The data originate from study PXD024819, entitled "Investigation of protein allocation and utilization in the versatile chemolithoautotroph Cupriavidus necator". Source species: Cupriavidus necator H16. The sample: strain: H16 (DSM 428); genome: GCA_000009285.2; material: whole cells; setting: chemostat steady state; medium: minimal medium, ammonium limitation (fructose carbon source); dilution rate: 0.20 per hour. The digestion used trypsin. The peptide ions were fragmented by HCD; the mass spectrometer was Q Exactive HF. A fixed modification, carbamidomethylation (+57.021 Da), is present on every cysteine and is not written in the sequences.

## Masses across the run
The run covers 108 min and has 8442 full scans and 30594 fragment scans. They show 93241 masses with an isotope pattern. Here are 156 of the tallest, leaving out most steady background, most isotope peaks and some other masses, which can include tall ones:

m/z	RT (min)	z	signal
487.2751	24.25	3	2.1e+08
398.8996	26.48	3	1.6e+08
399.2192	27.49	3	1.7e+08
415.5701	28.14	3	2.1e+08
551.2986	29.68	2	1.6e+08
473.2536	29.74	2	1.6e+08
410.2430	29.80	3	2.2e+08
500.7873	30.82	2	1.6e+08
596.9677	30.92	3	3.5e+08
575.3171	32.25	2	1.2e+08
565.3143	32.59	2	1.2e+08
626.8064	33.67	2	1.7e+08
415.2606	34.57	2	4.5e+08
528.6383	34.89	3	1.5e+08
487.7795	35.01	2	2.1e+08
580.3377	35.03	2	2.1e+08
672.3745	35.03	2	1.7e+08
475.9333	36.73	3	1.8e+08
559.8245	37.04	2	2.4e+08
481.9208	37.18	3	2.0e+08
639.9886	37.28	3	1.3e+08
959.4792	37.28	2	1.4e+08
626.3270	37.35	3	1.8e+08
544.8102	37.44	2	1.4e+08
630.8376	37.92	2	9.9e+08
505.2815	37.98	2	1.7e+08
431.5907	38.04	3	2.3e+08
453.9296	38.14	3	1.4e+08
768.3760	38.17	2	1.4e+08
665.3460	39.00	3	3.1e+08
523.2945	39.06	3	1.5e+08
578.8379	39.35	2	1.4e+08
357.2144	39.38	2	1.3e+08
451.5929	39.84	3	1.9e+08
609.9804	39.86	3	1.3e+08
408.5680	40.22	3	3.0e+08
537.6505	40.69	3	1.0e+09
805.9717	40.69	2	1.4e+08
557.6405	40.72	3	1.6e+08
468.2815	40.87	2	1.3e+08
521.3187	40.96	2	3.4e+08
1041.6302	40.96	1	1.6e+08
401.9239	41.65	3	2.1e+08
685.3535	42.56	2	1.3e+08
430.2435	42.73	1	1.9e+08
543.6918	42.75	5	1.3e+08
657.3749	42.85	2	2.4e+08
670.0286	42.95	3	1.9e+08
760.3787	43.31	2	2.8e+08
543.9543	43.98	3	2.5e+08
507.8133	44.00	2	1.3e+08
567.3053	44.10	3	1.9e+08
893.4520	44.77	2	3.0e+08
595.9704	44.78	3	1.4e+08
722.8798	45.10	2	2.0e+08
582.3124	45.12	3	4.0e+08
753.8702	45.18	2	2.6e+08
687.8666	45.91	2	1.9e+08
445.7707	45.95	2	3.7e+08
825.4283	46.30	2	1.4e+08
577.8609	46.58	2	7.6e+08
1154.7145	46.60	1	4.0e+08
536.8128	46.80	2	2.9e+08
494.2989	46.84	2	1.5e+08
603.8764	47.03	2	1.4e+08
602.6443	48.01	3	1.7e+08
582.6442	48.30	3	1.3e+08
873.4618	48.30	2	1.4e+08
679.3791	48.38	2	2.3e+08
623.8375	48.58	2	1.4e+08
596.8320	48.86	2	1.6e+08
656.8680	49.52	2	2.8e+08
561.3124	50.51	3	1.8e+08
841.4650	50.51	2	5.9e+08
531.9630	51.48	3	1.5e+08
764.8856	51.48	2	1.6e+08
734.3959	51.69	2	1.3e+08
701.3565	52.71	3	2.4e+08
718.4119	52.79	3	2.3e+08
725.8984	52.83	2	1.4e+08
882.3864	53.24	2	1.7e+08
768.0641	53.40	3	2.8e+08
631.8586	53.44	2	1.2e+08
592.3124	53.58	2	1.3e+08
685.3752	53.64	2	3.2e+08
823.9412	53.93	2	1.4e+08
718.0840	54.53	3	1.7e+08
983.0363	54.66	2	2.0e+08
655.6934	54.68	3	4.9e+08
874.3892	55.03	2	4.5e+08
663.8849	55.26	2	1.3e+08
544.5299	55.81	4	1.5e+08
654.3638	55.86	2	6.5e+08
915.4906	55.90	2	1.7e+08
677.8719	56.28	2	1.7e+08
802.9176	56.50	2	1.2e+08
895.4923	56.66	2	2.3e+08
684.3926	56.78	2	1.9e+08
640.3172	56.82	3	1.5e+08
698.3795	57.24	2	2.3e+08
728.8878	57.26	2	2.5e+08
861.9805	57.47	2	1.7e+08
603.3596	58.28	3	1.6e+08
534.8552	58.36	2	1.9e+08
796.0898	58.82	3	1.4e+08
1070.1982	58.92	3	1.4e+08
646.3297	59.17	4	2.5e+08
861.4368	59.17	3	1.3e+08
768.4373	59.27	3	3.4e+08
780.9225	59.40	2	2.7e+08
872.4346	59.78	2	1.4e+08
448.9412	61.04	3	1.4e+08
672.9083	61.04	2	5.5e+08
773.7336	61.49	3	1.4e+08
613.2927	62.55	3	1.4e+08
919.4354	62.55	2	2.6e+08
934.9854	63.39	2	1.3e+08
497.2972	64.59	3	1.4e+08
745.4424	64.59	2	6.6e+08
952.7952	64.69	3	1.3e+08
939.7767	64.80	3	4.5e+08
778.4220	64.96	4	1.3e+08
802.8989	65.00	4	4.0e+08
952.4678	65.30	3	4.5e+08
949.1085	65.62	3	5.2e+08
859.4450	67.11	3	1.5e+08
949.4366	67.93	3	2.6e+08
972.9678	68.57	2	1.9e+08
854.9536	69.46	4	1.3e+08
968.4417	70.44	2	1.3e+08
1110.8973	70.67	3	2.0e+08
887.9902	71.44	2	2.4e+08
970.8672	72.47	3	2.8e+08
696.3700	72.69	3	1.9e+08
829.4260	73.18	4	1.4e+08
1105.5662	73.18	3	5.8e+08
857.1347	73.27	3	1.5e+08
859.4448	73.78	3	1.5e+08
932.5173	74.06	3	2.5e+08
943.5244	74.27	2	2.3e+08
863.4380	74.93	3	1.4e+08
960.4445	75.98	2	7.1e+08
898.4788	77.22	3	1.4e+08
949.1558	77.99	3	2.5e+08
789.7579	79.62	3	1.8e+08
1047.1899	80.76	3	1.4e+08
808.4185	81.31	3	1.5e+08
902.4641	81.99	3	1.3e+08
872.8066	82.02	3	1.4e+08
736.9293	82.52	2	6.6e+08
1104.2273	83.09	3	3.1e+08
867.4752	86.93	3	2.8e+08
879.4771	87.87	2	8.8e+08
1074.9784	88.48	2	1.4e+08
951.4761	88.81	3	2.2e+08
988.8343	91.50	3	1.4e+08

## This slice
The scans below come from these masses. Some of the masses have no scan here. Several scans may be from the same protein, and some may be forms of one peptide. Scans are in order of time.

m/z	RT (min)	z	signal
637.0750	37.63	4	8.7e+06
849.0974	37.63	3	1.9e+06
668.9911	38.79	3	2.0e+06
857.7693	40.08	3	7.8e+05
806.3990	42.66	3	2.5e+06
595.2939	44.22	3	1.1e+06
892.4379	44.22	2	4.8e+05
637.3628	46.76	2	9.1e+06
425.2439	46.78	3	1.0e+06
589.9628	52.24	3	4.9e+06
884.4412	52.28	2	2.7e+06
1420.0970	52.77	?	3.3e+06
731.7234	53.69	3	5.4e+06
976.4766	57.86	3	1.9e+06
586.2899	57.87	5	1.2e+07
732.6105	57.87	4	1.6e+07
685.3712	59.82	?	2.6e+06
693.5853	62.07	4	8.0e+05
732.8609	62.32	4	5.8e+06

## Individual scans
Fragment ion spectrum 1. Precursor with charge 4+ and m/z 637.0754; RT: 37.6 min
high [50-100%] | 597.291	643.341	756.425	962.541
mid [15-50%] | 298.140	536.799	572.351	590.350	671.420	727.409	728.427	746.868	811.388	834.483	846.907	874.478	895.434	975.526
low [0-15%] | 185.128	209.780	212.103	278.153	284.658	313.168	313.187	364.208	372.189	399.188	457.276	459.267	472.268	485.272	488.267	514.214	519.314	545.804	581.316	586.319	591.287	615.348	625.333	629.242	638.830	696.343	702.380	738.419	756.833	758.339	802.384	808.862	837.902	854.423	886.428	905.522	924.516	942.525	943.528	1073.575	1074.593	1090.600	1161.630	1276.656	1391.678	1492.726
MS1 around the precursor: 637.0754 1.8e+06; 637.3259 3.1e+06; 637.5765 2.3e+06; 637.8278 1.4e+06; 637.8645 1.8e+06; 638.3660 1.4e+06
Candidate: KGDAITGIPAETDDSVTFHAGTTLK
Chance of being right: 99%
Protein: Phosphoribosylamine--glycine ligase (purD, Q0KD60)
Matched peaks: 185.128 = int AI, 284.658 = b_6-H2O²⁺, 298.140 = int PAE, 313.168 = b_7-H2O²⁺, 364.208 = y_7²⁺, 372.189 = b_4, 399.188 = int PAET, 457.276 = a_5, 485.272 = b_5, 488.267 = y_9²⁺, 514.214 = int PAETD, 519.314 = y_5, 581.316 = y_11²⁺, 586.319 = b_6, 590.350 = y_6, 597.291 = y_17³⁺, 615.348 = a_7, 625.333 = b_7-H2O, 629.242 = int PAETDD, 638.830 = y_12²⁺, 643.341 = b_7, 696.343 = y_13²⁺, 727.409 = y_7, 728.427 = a_8, 738.419 = b_8-H2O, 746.868 = y_14²⁺, 756.425 = b_8, 802.384 = y_15-H2O²⁺, 811.388 = y_15²⁺, 837.902 = y_16-H2O²⁺, 846.907 = y_16²⁺, 874.478 = y_8, 886.428 = y_17-H2O²⁺, 895.434 = y_17²⁺, 924.516 = b_10, 975.526 = y_9, 1074.593 = y_10, 1161.630 = y_11, 1276.656 = y_12, 1391.678 = y_13, 1492.726 = y_14

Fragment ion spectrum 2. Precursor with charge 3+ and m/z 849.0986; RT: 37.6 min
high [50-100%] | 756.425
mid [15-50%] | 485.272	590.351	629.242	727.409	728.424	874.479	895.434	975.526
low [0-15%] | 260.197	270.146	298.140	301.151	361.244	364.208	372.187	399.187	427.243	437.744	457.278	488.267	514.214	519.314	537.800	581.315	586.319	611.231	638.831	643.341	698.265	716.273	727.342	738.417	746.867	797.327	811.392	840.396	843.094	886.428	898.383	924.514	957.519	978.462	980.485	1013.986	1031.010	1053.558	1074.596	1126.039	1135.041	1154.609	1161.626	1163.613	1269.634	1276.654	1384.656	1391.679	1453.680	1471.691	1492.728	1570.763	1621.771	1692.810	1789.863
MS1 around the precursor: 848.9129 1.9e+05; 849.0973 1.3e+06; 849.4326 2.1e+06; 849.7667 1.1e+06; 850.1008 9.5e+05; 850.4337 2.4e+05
The same neutral mass as scan 1, in a different charge state and at about the same time. Recurring here: scan 1's y_11²⁺, y_12, y_12²⁺, y_13, y_14, y_14²⁺, y_15²⁺ and y_17²⁺.
Candidate: KGDAITGIPAETDDSVTFHAGTTLK
Chance of being right: 99%
Protein: Phosphoribosylamine--glycine ligase (purD, Q0KD60)
Matched peaks: 260.197 = y_2, 298.140 = int PAE, 301.151 = b_3, 361.244 = y_3, 364.208 = y_7²⁺, 372.187 = b_4, 399.187 = int PAET, 427.243 = b_9²⁺, 437.744 = y_8²⁺, 457.278 = a_5, 485.272 = b_5, 488.267 = y_9²⁺, 514.214 = int PAETD, 519.314 = y_5, 537.800 = y_10²⁺, 581.315 = y_11²⁺, 586.319 = b_6, 590.351 = y_6, 629.242 = int PAETDD, 638.831 = y_12²⁺, 643.341 = b_7, 727.342 = b_15-H2O²⁺, 727.409 = y_7, 738.417 = b_8-H2O, 746.867 = y_14²⁺, 756.425 = b_8, 811.392 = y_15²⁺, 843.094 = parent-H2O³⁺, 874.479 = y_8, 886.428 = y_17-H2O²⁺, 895.434 = y_17²⁺, 924.514 = b_10, 957.519 = y_9-H2O, 975.526 = y_9, 978.462 = b_19²⁺, 980.485 = y_19²⁺, 1013.986 = b_20²⁺, 1031.010 = y_20²⁺, 1053.558 = b_11, 1074.596 = y_10, 1135.041 = b_23-NH3²⁺, 1154.609 = b_12, 1161.626 = y_11, 1269.634 = b_13, 1276.654 = y_12, 1384.656 = b_14, 1391.679 = y_13, 1453.680 = b_15-H2O, 1471.691 = b_15, 1492.728 = y_14, 1570.763 = b_16, 1621.771 = y_15, 1692.810 = y_16, 1789.863 = y_17

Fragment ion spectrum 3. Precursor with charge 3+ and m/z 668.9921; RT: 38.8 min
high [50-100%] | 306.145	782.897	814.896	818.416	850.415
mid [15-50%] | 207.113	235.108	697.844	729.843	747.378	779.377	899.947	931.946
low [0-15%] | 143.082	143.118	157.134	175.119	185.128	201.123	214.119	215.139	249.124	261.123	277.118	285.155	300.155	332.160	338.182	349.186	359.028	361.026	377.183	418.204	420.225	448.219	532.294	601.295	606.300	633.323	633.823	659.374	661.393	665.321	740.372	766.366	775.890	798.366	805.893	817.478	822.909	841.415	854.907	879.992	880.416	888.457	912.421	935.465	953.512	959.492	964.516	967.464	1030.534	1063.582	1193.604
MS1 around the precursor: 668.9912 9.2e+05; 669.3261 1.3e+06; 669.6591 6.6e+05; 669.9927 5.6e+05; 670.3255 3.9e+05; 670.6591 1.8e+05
Candidate: AAYAAVEQIRFDGM[+15.9949]QYR
Chance of being right: 99%
Protein: Phosphoribosylamine--glycine ligase (purD, Q0KD60)
Matched peaks: 143.082 = b_2, 175.119 = y_1, 207.113 = int AY-CO, 235.108 = int AY, 300.155 = int AVE, 306.145 = b_3, 338.182 = y_2, 349.186 = a_4, 377.183 = b_4, 420.225 = a_5, 448.219 = b_5, 601.295 = y_9²⁺, 606.300 = y_5-CH4SO, 633.323 = y_10-CH4SO²⁺, 633.823 = y_10-CH4SO²⁺ iso1, 665.321 = y_10²⁺, 697.844 = y_11-CH4SO²⁺, 729.843 = y_11²⁺, 747.378 = y_12-CH4SO²⁺, 779.377 = y_12²⁺, 782.897 = y_13-CH4SO²⁺, 805.893 = y_13-H2O²⁺, 814.896 = y_13²⁺, 818.416 = y_14-CH4SO²⁺, 841.415 = y_14-H2O²⁺, 850.415 = y_14²⁺, 899.947 = y_15-CH4SO²⁺, 931.946 = y_15²⁺, 935.465 = y_16-CH4SO²⁺, 967.464 = y_16²⁺

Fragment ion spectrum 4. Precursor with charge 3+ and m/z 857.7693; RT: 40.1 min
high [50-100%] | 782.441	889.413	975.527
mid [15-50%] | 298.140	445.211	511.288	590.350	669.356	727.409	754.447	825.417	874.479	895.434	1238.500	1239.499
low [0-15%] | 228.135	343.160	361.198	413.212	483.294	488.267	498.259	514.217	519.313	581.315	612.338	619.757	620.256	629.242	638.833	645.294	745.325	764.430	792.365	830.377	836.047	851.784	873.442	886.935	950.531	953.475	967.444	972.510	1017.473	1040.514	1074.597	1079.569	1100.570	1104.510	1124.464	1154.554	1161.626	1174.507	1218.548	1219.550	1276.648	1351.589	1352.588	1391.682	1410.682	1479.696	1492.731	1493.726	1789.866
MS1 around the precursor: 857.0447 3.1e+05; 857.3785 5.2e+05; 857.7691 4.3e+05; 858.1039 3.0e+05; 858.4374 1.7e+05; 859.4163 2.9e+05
Relative to scan 2, this peptide measures about 26.01 Da heavier. The peaks in common include that scan's y_11, y_11²⁺, y_12, y_12²⁺, y_13, y_14, y_17 and y_17²⁺. Shifted by that mass: that scan's b_5 to 511.288, b_6 to 612.338, b_7 to 669.356, b_8 to 782.441, b_10 to 950.531.
Candidate: [+26.0157]-KGDAITGIPAETDDSVTFHAGTTLK
Chance of being right: 75%
Other candidates: other (25%)
Protein: Phosphoribosylamine--glycine ligase (purD, Q0KD60), if the peptide is right
Matched peaks: 298.140 = int PAE, 483.294 = a_5, 488.267 = y_9²⁺, 511.288 = b_5, 514.217 = int PAETD, 519.313 = y_5, 581.315 = y_11²⁺, 590.350 = y_6, 612.338 = b_6, 629.242 = int PAETDD, 638.833 = y_12²⁺, 669.356 = b_7, 727.409 = y_7, 754.447 = a_8, 764.430 = b_8-H2O, 782.441 = b_8, 874.479 = y_8, 895.434 = y_17²⁺, 950.531 = b_10, 975.527 = y_9, 1074.597 = y_10, 1079.569 = b_11, 1161.626 = y_11, 1276.648 = y_12, 1391.682 = y_13, 1410.682 = b_14, 1479.696 = b_15-H2O, 1492.731 = y_14, 1493.726 = y_14 iso1, 1789.866 = y_17

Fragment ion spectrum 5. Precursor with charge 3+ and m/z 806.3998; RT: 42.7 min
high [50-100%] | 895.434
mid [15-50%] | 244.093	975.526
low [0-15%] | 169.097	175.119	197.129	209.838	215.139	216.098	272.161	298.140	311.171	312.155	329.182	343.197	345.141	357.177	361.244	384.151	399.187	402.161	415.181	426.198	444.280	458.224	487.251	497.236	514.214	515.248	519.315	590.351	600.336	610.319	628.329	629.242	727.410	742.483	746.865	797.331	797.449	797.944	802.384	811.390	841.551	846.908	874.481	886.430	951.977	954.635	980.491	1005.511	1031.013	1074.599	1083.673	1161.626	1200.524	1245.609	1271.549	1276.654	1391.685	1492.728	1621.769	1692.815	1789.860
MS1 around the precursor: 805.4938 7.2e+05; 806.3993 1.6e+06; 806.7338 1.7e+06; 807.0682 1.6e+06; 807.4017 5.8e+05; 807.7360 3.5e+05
Against scan 1, the neutral mass is about 128.09 Da lighter. Recurring here: scan 1's y_11, y_12, y_13, y_14, y_14²⁺, y_15²⁺, y_16²⁺ and y_17²⁺. Shifted by that mass: scan 1's b_4 to 244.093 (b_3 here), b_5 to 357.177 (b_4 here), b_6 to 458.224 (b_5 here), b_7 to 515.248 (b_6 here), b_8 to 628.329 (b_7 here).
Candidate: GDAITGIPAETDDSVTFHAGTTLK
Chance of being right: 99%
Protein: Phosphoribosylamine--glycine ligase (purD, Q0KD60)
Matched peaks: 169.097 = int PA, 197.129 = int IT-H2O, 215.139 = int IT, 216.098 = a_3, 244.093 = b_3, 272.161 = int ITG, 298.140 = int PAE, 329.182 = a_4, 343.197 = int AITG, 357.177 = b_4, 361.244 = y_3, 399.187 = int PAET, 444.280 = y_4-H2O, 458.224 = b_5, 487.251 = a_6, 497.236 = b_6-H2O, 514.214 = int PAETD, 515.248 = b_6, 519.315 = y_5, 590.351 = y_6, 600.336 = a_7, 610.319 = b_7-H2O, 628.329 = b_7, 629.242 = int PAETDD, 727.410 = y_7, 746.865 = y_14²⁺, 802.384 = y_15-H2O²⁺, 811.390 = y_15²⁺, 846.908 = y_16²⁺, 874.481 = y_8, 886.430 = y_17-H2O²⁺, 895.434 = y_17²⁺, 951.977 = y_18²⁺, 975.526 = y_9, 980.491 = y_19²⁺, 1031.013 = y_20²⁺, 1074.599 = y_10, 1161.626 = y_11, 1276.654 = y_12, 1391.685 = y_13, 1492.728 = y_14, 1621.769 = y_15, 1692.815 = y_16, 1789.860 = y_17

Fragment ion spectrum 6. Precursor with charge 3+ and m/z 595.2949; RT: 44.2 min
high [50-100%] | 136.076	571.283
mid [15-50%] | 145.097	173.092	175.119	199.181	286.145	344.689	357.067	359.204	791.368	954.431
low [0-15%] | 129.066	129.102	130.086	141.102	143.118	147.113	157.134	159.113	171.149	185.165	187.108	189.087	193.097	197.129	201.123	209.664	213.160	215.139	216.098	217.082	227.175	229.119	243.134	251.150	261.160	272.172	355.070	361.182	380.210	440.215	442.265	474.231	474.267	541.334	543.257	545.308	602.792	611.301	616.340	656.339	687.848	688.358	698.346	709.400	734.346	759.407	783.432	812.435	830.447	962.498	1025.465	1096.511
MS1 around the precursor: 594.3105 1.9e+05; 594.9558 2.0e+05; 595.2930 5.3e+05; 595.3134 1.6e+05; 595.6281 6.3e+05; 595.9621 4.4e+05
Candidate: TALGVVM[+15.9949]AAYGYPDSPR
Chance of being right: 99%
Protein: Phosphoribosylamine--glycine ligase (purD, Q0KD60)
Matched peaks: 136.076 = imm(Y), 145.097 = a_2, 173.092 = b_2, 175.119 = y_1, 272.172 = y_2, 286.145 = y_5²⁺, 359.204 = y_3, 442.265 = b_5, 474.231 = y_4, 541.334 = b_6, 571.283 = y_5, 734.346 = y_6, 759.407 = b_8, 791.368 = y_7, 812.435 = b_9-H2O, 830.447 = b_9, 954.431 = y_8, 1025.465 = y_9, 1096.511 = y_10
Looks chimeric with: ENTIIIDGAGDAAAIEGR (3+, m/z 595.97): 361.182 = y_3, 474.267 = y_4, 545.308 = y_5, 616.340 = y_6

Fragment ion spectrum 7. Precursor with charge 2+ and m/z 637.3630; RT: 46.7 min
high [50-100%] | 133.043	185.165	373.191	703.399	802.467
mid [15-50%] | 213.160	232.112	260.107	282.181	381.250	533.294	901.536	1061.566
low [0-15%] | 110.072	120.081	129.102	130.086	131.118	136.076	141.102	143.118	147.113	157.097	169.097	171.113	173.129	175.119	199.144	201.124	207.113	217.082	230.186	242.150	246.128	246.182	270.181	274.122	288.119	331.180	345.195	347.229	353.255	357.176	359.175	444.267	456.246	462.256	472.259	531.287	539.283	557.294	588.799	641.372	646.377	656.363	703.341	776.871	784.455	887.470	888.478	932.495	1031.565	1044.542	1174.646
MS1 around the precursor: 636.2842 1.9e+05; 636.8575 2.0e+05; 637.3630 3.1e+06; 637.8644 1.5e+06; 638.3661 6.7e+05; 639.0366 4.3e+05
Candidate: VLCVVGLADTVK
Chance of being right: 99%
Protein: Phosphoribosylamine--glycine ligase (purD, Q0KD60)
Matched peaks: 129.102 = y_1-H2O, 130.086 = y_1-NH3, 133.043 = imm(C(cam)), 143.118 = int GL-CO, 147.113 = y_1, 157.097 = int VG, 171.113 = int GL, 173.129 = int TV-CO, 185.165 = a_2, 199.144 = int VV, 201.124 = int TV, 213.160 = b_2, 217.082 = int DT, 232.112 = int CV-CO, 242.150 = int GLA, 246.128 = int LC-CO, 246.182 = y_2, 260.107 = int CV, 270.181 = int VGL, 274.122 = int LC, 288.119 = int ADT, 345.195 = a_3, 347.229 = y_3, 357.176 = int GLAD, 359.175 = int CVV, 373.191 = b_3, 444.267 = a_4, 462.256 = y_4, 472.259 = b_4, 531.287 = y_10²⁺, 533.294 = y_5, 646.377 = y_6, 703.399 = y_7, 784.455 = y_8-H2O, 802.467 = y_8, 901.536 = y_9, 1044.542 = y_10-NH3, 1061.566 = y_10, 1174.646 = y_11

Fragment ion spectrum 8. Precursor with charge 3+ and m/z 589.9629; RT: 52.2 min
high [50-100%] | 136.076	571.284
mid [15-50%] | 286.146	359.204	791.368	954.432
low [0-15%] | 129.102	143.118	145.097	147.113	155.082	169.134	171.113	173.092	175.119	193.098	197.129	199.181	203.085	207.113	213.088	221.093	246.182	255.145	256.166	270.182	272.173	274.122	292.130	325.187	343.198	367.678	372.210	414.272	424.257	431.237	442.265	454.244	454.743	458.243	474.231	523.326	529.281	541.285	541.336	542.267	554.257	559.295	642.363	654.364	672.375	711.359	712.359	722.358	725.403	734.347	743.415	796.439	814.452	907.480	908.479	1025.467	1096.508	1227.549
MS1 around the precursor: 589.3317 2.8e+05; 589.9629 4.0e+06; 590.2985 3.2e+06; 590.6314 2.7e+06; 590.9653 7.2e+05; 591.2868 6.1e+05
Compared with scan 6, this peptide measures about 16.00 Da lighter. Recurring here: scan 6's y_4, y_5, y_5²⁺, y_6, y_7, y_8, y_9 and y_10. Moved by the same mass: that scan's b_8 to 743.415, b_9 to 814.452.
Candidate: TALGVVMAAYGYPDSPR
Chance of being right: 99%
Protein: Phosphoribosylamine--glycine ligase (purD, Q0KD60)
Matched peaks: 136.076 = imm(Y), 143.118 = int LG-CO, 145.097 = a_2, 155.082 = b_2-H2O, 171.113 = int LG, 173.092 = b_2, 175.119 = y_1, 193.098 = int YG-CO, 203.085 = int MA, 213.088 = int PD, 221.093 = int YG, 255.145 = y_2-NH3, 256.166 = int GVV, 270.182 = int LGV, 272.173 = y_2, 274.122 = int MAA, 286.146 = y_5²⁺, 292.130 = int AYG, 325.187 = b_4-H2O, 343.198 = b_4, 359.204 = y_3, 367.678 = y_6²⁺, 414.272 = a_5, 424.257 = b_5-H2O, 442.265 = b_5, 474.231 = y_4, 523.326 = b_6-H2O, 541.336 = b_6, 554.257 = y_5-NH3, 571.284 = y_5, 654.364 = b_7-H2O, 672.375 = b_7, 725.403 = b_8-H2O, 734.347 = y_6, 743.415 = b_8, 791.368 = y_7, 796.439 = b_9-H2O, 814.452 = b_9, 954.432 = y_8, 1025.467 = y_9, 1096.508 = y_10, 1227.549 = y_11

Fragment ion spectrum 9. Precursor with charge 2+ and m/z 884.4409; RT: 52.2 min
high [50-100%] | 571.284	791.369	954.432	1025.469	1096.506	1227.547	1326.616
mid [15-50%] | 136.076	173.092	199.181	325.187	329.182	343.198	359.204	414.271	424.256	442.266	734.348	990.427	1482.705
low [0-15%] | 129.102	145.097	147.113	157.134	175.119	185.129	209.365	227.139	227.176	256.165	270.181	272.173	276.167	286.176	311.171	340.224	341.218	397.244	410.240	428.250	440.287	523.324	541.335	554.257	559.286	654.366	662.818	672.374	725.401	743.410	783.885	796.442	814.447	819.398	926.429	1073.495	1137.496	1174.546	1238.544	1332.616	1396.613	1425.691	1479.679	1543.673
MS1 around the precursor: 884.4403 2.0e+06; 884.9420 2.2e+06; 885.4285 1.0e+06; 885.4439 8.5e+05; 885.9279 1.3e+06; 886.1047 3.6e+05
Same neutral mass as scan 8, in a different charge state and at about the same time. Recurring here: scan 8's y_3, y_5, y_6, y_7, y_8, y_9, y_10 and y_11.
Candidate: TALGVVMAAYGYPDSPR
Chance of being right: 99%
Protein: Phosphoribosylamine--glycine ligase (purD, Q0KD60)
Matched peaks: 136.076 = imm(Y), 145.097 = a_2, 157.134 = int AL-CO, 173.092 = b_2, 175.119 = y_1, 185.129 = int AL, 256.165 = int GVV, 270.181 = int LGV, 272.173 = y_2, 286.176 = b_3, 325.187 = b_4-H2O, 341.218 = int ALGV, 343.198 = b_4, 359.204 = y_3, 414.271 = a_5, 424.256 = b_5-H2O, 442.266 = b_5, 523.324 = b_6-H2O, 541.335 = b_6, 554.257 = y_5-NH3, 571.284 = y_5, 654.366 = b_7-H2O, 672.374 = b_7, 725.401 = b_8-H2O, 734.348 = y_6, 743.410 = b_8, 791.369 = y_7, 796.442 = b_9-H2O, 814.447 = b_9, 954.432 = y_8, 1025.469 = y_9, 1096.506 = y_10, 1227.547 = y_11, 1326.616 = y_12, 1425.691 = y_13, 1482.705 = y_14

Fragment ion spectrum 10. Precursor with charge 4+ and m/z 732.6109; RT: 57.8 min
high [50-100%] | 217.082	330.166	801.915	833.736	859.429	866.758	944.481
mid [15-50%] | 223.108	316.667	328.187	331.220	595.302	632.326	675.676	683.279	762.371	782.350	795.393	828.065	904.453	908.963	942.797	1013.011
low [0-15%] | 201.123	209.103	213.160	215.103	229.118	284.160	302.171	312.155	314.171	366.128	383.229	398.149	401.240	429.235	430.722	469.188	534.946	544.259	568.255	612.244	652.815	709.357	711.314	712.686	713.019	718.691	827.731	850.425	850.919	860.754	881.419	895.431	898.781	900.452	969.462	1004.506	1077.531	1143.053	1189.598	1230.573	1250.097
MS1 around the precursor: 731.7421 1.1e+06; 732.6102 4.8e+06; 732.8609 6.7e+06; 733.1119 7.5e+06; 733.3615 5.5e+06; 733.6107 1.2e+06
Candidate: TDLVDVMEHAVN[+0.9840]GKLDSIELDWDRR
Chance of being right: 99%
Protein: Phosphoribosylamine--glycine ligase (purD, Q0KD60)
Matched peaks: 201.123 = int SI, 209.103 = int HA, 213.160 = int LV, 215.103 = int VD, 217.082 = b_2, 229.118 = int DL, 302.171 = a_3, 312.155 = b_3-H2O, 314.171 = int VDV, 316.667 = y_4²⁺, 328.187 = int DLV, 330.166 = b_3, 331.220 = y_2, 398.149 = int MEH, 401.240 = a_4, 429.235 = b_4, 430.722 = y_6²⁺, 469.188 = int MEHA, 534.946 = y_13³⁺, 544.259 = b_5, 595.302 = y_9²⁺, 632.326 = y_4, 652.815 = y_10²⁺, 675.676 = y_17³⁺, 709.357 = y_11²⁺, 718.691 = y_18³⁺, 762.371 = y_19³⁺, 795.393 = y_20³⁺, 801.915 = y_13²⁺, 828.065 = b_22³⁺, 833.736 = y_21³⁺, 850.425 = y_14-H2O²⁺, 850.919 = y_14-NH3²⁺, 859.429 = y_14²⁺, 866.758 = y_22³⁺, 900.452 = y_15-NH3²⁺, 904.453 = y_23³⁺, 908.963 = y_15²⁺, 942.797 = y_24³⁺, 944.481 = y_16²⁺, 1004.506 = y_17-NH3²⁺, 1013.011 = y_17²⁺, 1077.531 = y_18²⁺, 1143.053 = y_19²⁺, 1189.598 = y_9, 1250.097 = y_21²⁺

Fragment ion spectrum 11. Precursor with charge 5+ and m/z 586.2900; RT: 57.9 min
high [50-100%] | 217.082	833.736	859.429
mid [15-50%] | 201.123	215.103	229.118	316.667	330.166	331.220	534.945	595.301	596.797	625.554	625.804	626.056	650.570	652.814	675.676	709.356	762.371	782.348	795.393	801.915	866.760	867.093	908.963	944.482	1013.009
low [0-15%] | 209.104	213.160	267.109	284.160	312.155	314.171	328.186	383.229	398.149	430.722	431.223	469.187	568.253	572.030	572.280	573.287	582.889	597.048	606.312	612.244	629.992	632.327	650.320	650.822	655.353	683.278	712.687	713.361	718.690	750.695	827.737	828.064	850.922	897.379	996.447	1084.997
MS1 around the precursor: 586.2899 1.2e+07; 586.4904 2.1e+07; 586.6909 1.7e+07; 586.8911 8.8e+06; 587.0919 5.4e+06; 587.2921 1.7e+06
The same neutral mass as scan 10, in a different charge state and at about the same time. The peaks in common include that scan's y_16²⁺, y_17²⁺, y_17³⁺, y_18³⁺, y_19³⁺, y_20³⁺, y_21³⁺ and y_22³⁺.
Candidate: TDLVDVMEHAVN[+0.9840]GKLDSIELDWDRR
Chance of being right: 99%
Protein: Phosphoribosylamine--glycine ligase (purD, Q0KD60)
Matched peaks: 201.123 = int SI, 209.104 = int HA, 213.160 = int LV, 215.103 = int VD, 217.082 = b_2, 229.118 = int DL, 267.109 = int EH, 312.155 = b_3-H2O, 314.171 = int VDV, 316.667 = y_4²⁺, 328.186 = int DLV, 330.166 = b_3, 331.220 = y_2, 398.149 = int MEH, 430.722 = y_6²⁺, 431.223 = y_6²⁺ iso1, 469.187 = int MEHA, 534.945 = y_13³⁺, 573.287 = y_14³⁺, 582.889 = parent-NH3⁵⁺, 595.301 = y_9²⁺, 606.312 = y_15³⁺, 629.992 = y_16³⁺, 632.327 = y_4, 652.814 = y_10²⁺, 675.676 = y_17³⁺, 709.356 = y_11²⁺, 718.690 = y_18³⁺, 762.371 = y_19³⁺, 795.393 = y_20³⁺, 801.915 = y_13²⁺, 828.064 = b_22³⁺, 833.736 = y_21³⁺, 850.922 = y_14-NH3²⁺, 859.429 = y_14²⁺, 866.760 = y_22³⁺, 867.093 = y_22³⁺ iso1, 908.963 = y_15²⁺, 944.482 = y_16²⁺, 1013.009 = y_17²⁺

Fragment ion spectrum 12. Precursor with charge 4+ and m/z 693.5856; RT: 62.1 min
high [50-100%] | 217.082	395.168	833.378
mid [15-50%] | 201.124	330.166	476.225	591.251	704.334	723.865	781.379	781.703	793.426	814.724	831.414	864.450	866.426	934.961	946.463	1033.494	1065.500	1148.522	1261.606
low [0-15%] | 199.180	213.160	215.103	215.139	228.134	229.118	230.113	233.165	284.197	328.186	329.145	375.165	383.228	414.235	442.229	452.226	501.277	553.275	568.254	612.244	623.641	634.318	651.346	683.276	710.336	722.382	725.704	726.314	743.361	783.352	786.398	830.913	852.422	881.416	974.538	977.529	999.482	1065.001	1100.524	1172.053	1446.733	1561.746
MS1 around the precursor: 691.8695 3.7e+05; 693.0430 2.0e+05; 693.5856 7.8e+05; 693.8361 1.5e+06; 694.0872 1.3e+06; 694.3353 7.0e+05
Compared with scan 11, this peptide measures about 156.10 Da lighter. The peaks in common include scan 11's b_2 and b_3. Shifted by that mass, divided by the ion's charge: scan 11's y_4 to 476.225 (y_3 here), y_13²⁺ to 723.865 (y_12²⁺ here), y_14²⁺ to 781.379 (y_13²⁺ here), y_15²⁺ to 830.913 (y_14²⁺ here), y_16²⁺ to 866.426 (y_15²⁺ here).
Candidate: TDLVDVMEHAVN[+0.9840]GKLDSIELDWDR
Chance of being right: 99%
Protein: Phosphoribosylamine--glycine ligase (purD, Q0KD60)
Matched peaks: 201.124 = int SI, 213.160 = int LV, 215.103 = int VD, 217.082 = b_2, 229.118 = int DL, 328.186 = int DLV, 330.166 = b_3, 414.235 = int N[+0.9840]GKL, 476.225 = y_3, 591.251 = y_4, 623.641 = y_16³⁺, 704.334 = y_5, 710.336 = y_18³⁺, 723.865 = y_12²⁺, 743.361 = y_19³⁺, 781.379 = y_13²⁺, 781.703 = y_20³⁺, 814.724 = y_21³⁺, 830.913 = y_14²⁺, 831.414 = y_14²⁺ iso1, 833.378 = y_6, 852.422 = y_22³⁺, 866.426 = y_15²⁺, 934.961 = y_16²⁺, 946.463 = y_7, 999.482 = y_17²⁺, 1033.494 = y_8, 1065.001 = y_18²⁺, 1065.500 = y_18²⁺ iso1, 1148.522 = y_9, 1172.053 = y_20²⁺, 1261.606 = y_10, 1446.733 = y_12, 1561.746 = y_13

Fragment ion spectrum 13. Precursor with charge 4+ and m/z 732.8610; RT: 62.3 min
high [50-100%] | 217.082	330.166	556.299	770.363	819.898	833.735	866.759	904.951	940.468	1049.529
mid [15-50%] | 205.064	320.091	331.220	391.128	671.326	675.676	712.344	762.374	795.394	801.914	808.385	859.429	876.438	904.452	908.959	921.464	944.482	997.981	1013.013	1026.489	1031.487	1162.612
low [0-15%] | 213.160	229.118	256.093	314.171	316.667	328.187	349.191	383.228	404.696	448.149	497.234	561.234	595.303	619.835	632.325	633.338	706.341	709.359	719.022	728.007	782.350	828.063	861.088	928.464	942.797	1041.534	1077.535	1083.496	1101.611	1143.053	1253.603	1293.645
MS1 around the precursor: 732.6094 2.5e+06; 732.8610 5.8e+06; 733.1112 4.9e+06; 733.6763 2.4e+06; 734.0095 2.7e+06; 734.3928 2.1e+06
Candidate: TDLVDVMEHAVN[+0.9840]GKLDSIELDWDRR as its M+1 isotope
Chance of being right: 85%
Other candidates: other (15%)
Protein: Phosphoribosylamine--glycine ligase (purD, Q0KD60)
Matched peaks: 217.082 = b_2, 314.171 = int VDV, 316.667 = y_4²⁺, 328.187 = int DLV, 330.166 = b_3, 331.220 = y_2, 595.303 = y_9²⁺, 632.325 = y_4, 675.676 = y_17³⁺, 709.359 = y_11²⁺, 762.374 = y_19³⁺, 795.394 = y_20³⁺, 801.914 = y_13²⁺, 828.063 = b_22³⁺, 833.735 = y_21³⁺, 859.429 = y_14²⁺, 866.759 = y_22³⁺, 904.452 = y_23³⁺, 908.959 = y_15²⁺, 942.797 = y_24³⁺, 944.482 = y_16²⁺, 1013.013 = y_17²⁺, 1077.535 = y_18²⁺, 1143.053 = y_19²⁺

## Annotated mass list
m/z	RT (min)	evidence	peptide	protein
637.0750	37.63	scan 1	KGDAITGIPAETDDSVTFHAGTTLK	purD
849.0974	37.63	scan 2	KGDAITGIPAETDDSVTFHAGTTLK	purD
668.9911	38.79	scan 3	AAYAAVEQIRFDGM[+15.9949]QYR	purD
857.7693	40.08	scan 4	[+26.0157]-KGDAITGIPAETDDSVTFHAGTTLK (uncertain)	purD, if the peptide is right
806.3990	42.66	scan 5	GDAITGIPAETDDSVTFHAGTTLK	purD
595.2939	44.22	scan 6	TALGVVM[+15.9949]AAYGYPDSPR	purD
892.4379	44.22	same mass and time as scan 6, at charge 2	TALGVVM[+15.9949]AAYGYPDSPR	purD
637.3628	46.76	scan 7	VLCVVGLADTVK	purD
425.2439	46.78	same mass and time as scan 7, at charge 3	VLCVVGLADTVK	purD
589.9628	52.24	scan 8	TALGVVMAAYGYPDSPR	purD
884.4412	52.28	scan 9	TALGVVMAAYGYPDSPR	purD
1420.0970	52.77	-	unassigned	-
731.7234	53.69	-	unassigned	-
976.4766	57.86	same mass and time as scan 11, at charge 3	TDLVDVMEHAVN[+0.9840]GKLDSIELDWDRR	purD
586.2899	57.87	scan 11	TDLVDVMEHAVN[+0.9840]GKLDSIELDWDRR	purD
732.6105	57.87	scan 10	TDLVDVMEHAVN[+0.9840]GKLDSIELDWDRR	purD
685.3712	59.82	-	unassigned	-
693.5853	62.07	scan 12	TDLVDVMEHAVN[+0.9840]GKLDSIELDWDR	purD
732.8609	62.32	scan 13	TDLVDVMEHAVN[+0.9840]GKLDSIELDWDRR as its M+1 isotope	purD

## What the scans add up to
- Scans 1, 2, 3, 5, 6, 7, 8, 9, 10, 11, 12 and 13: 7 peptides of Phosphoribosylamine--glycine ligase (purD, Q0KD60). These scans cover residues 303-369, 380-391 and 396-412 of its 422 residues. Scan 4 may belong here too.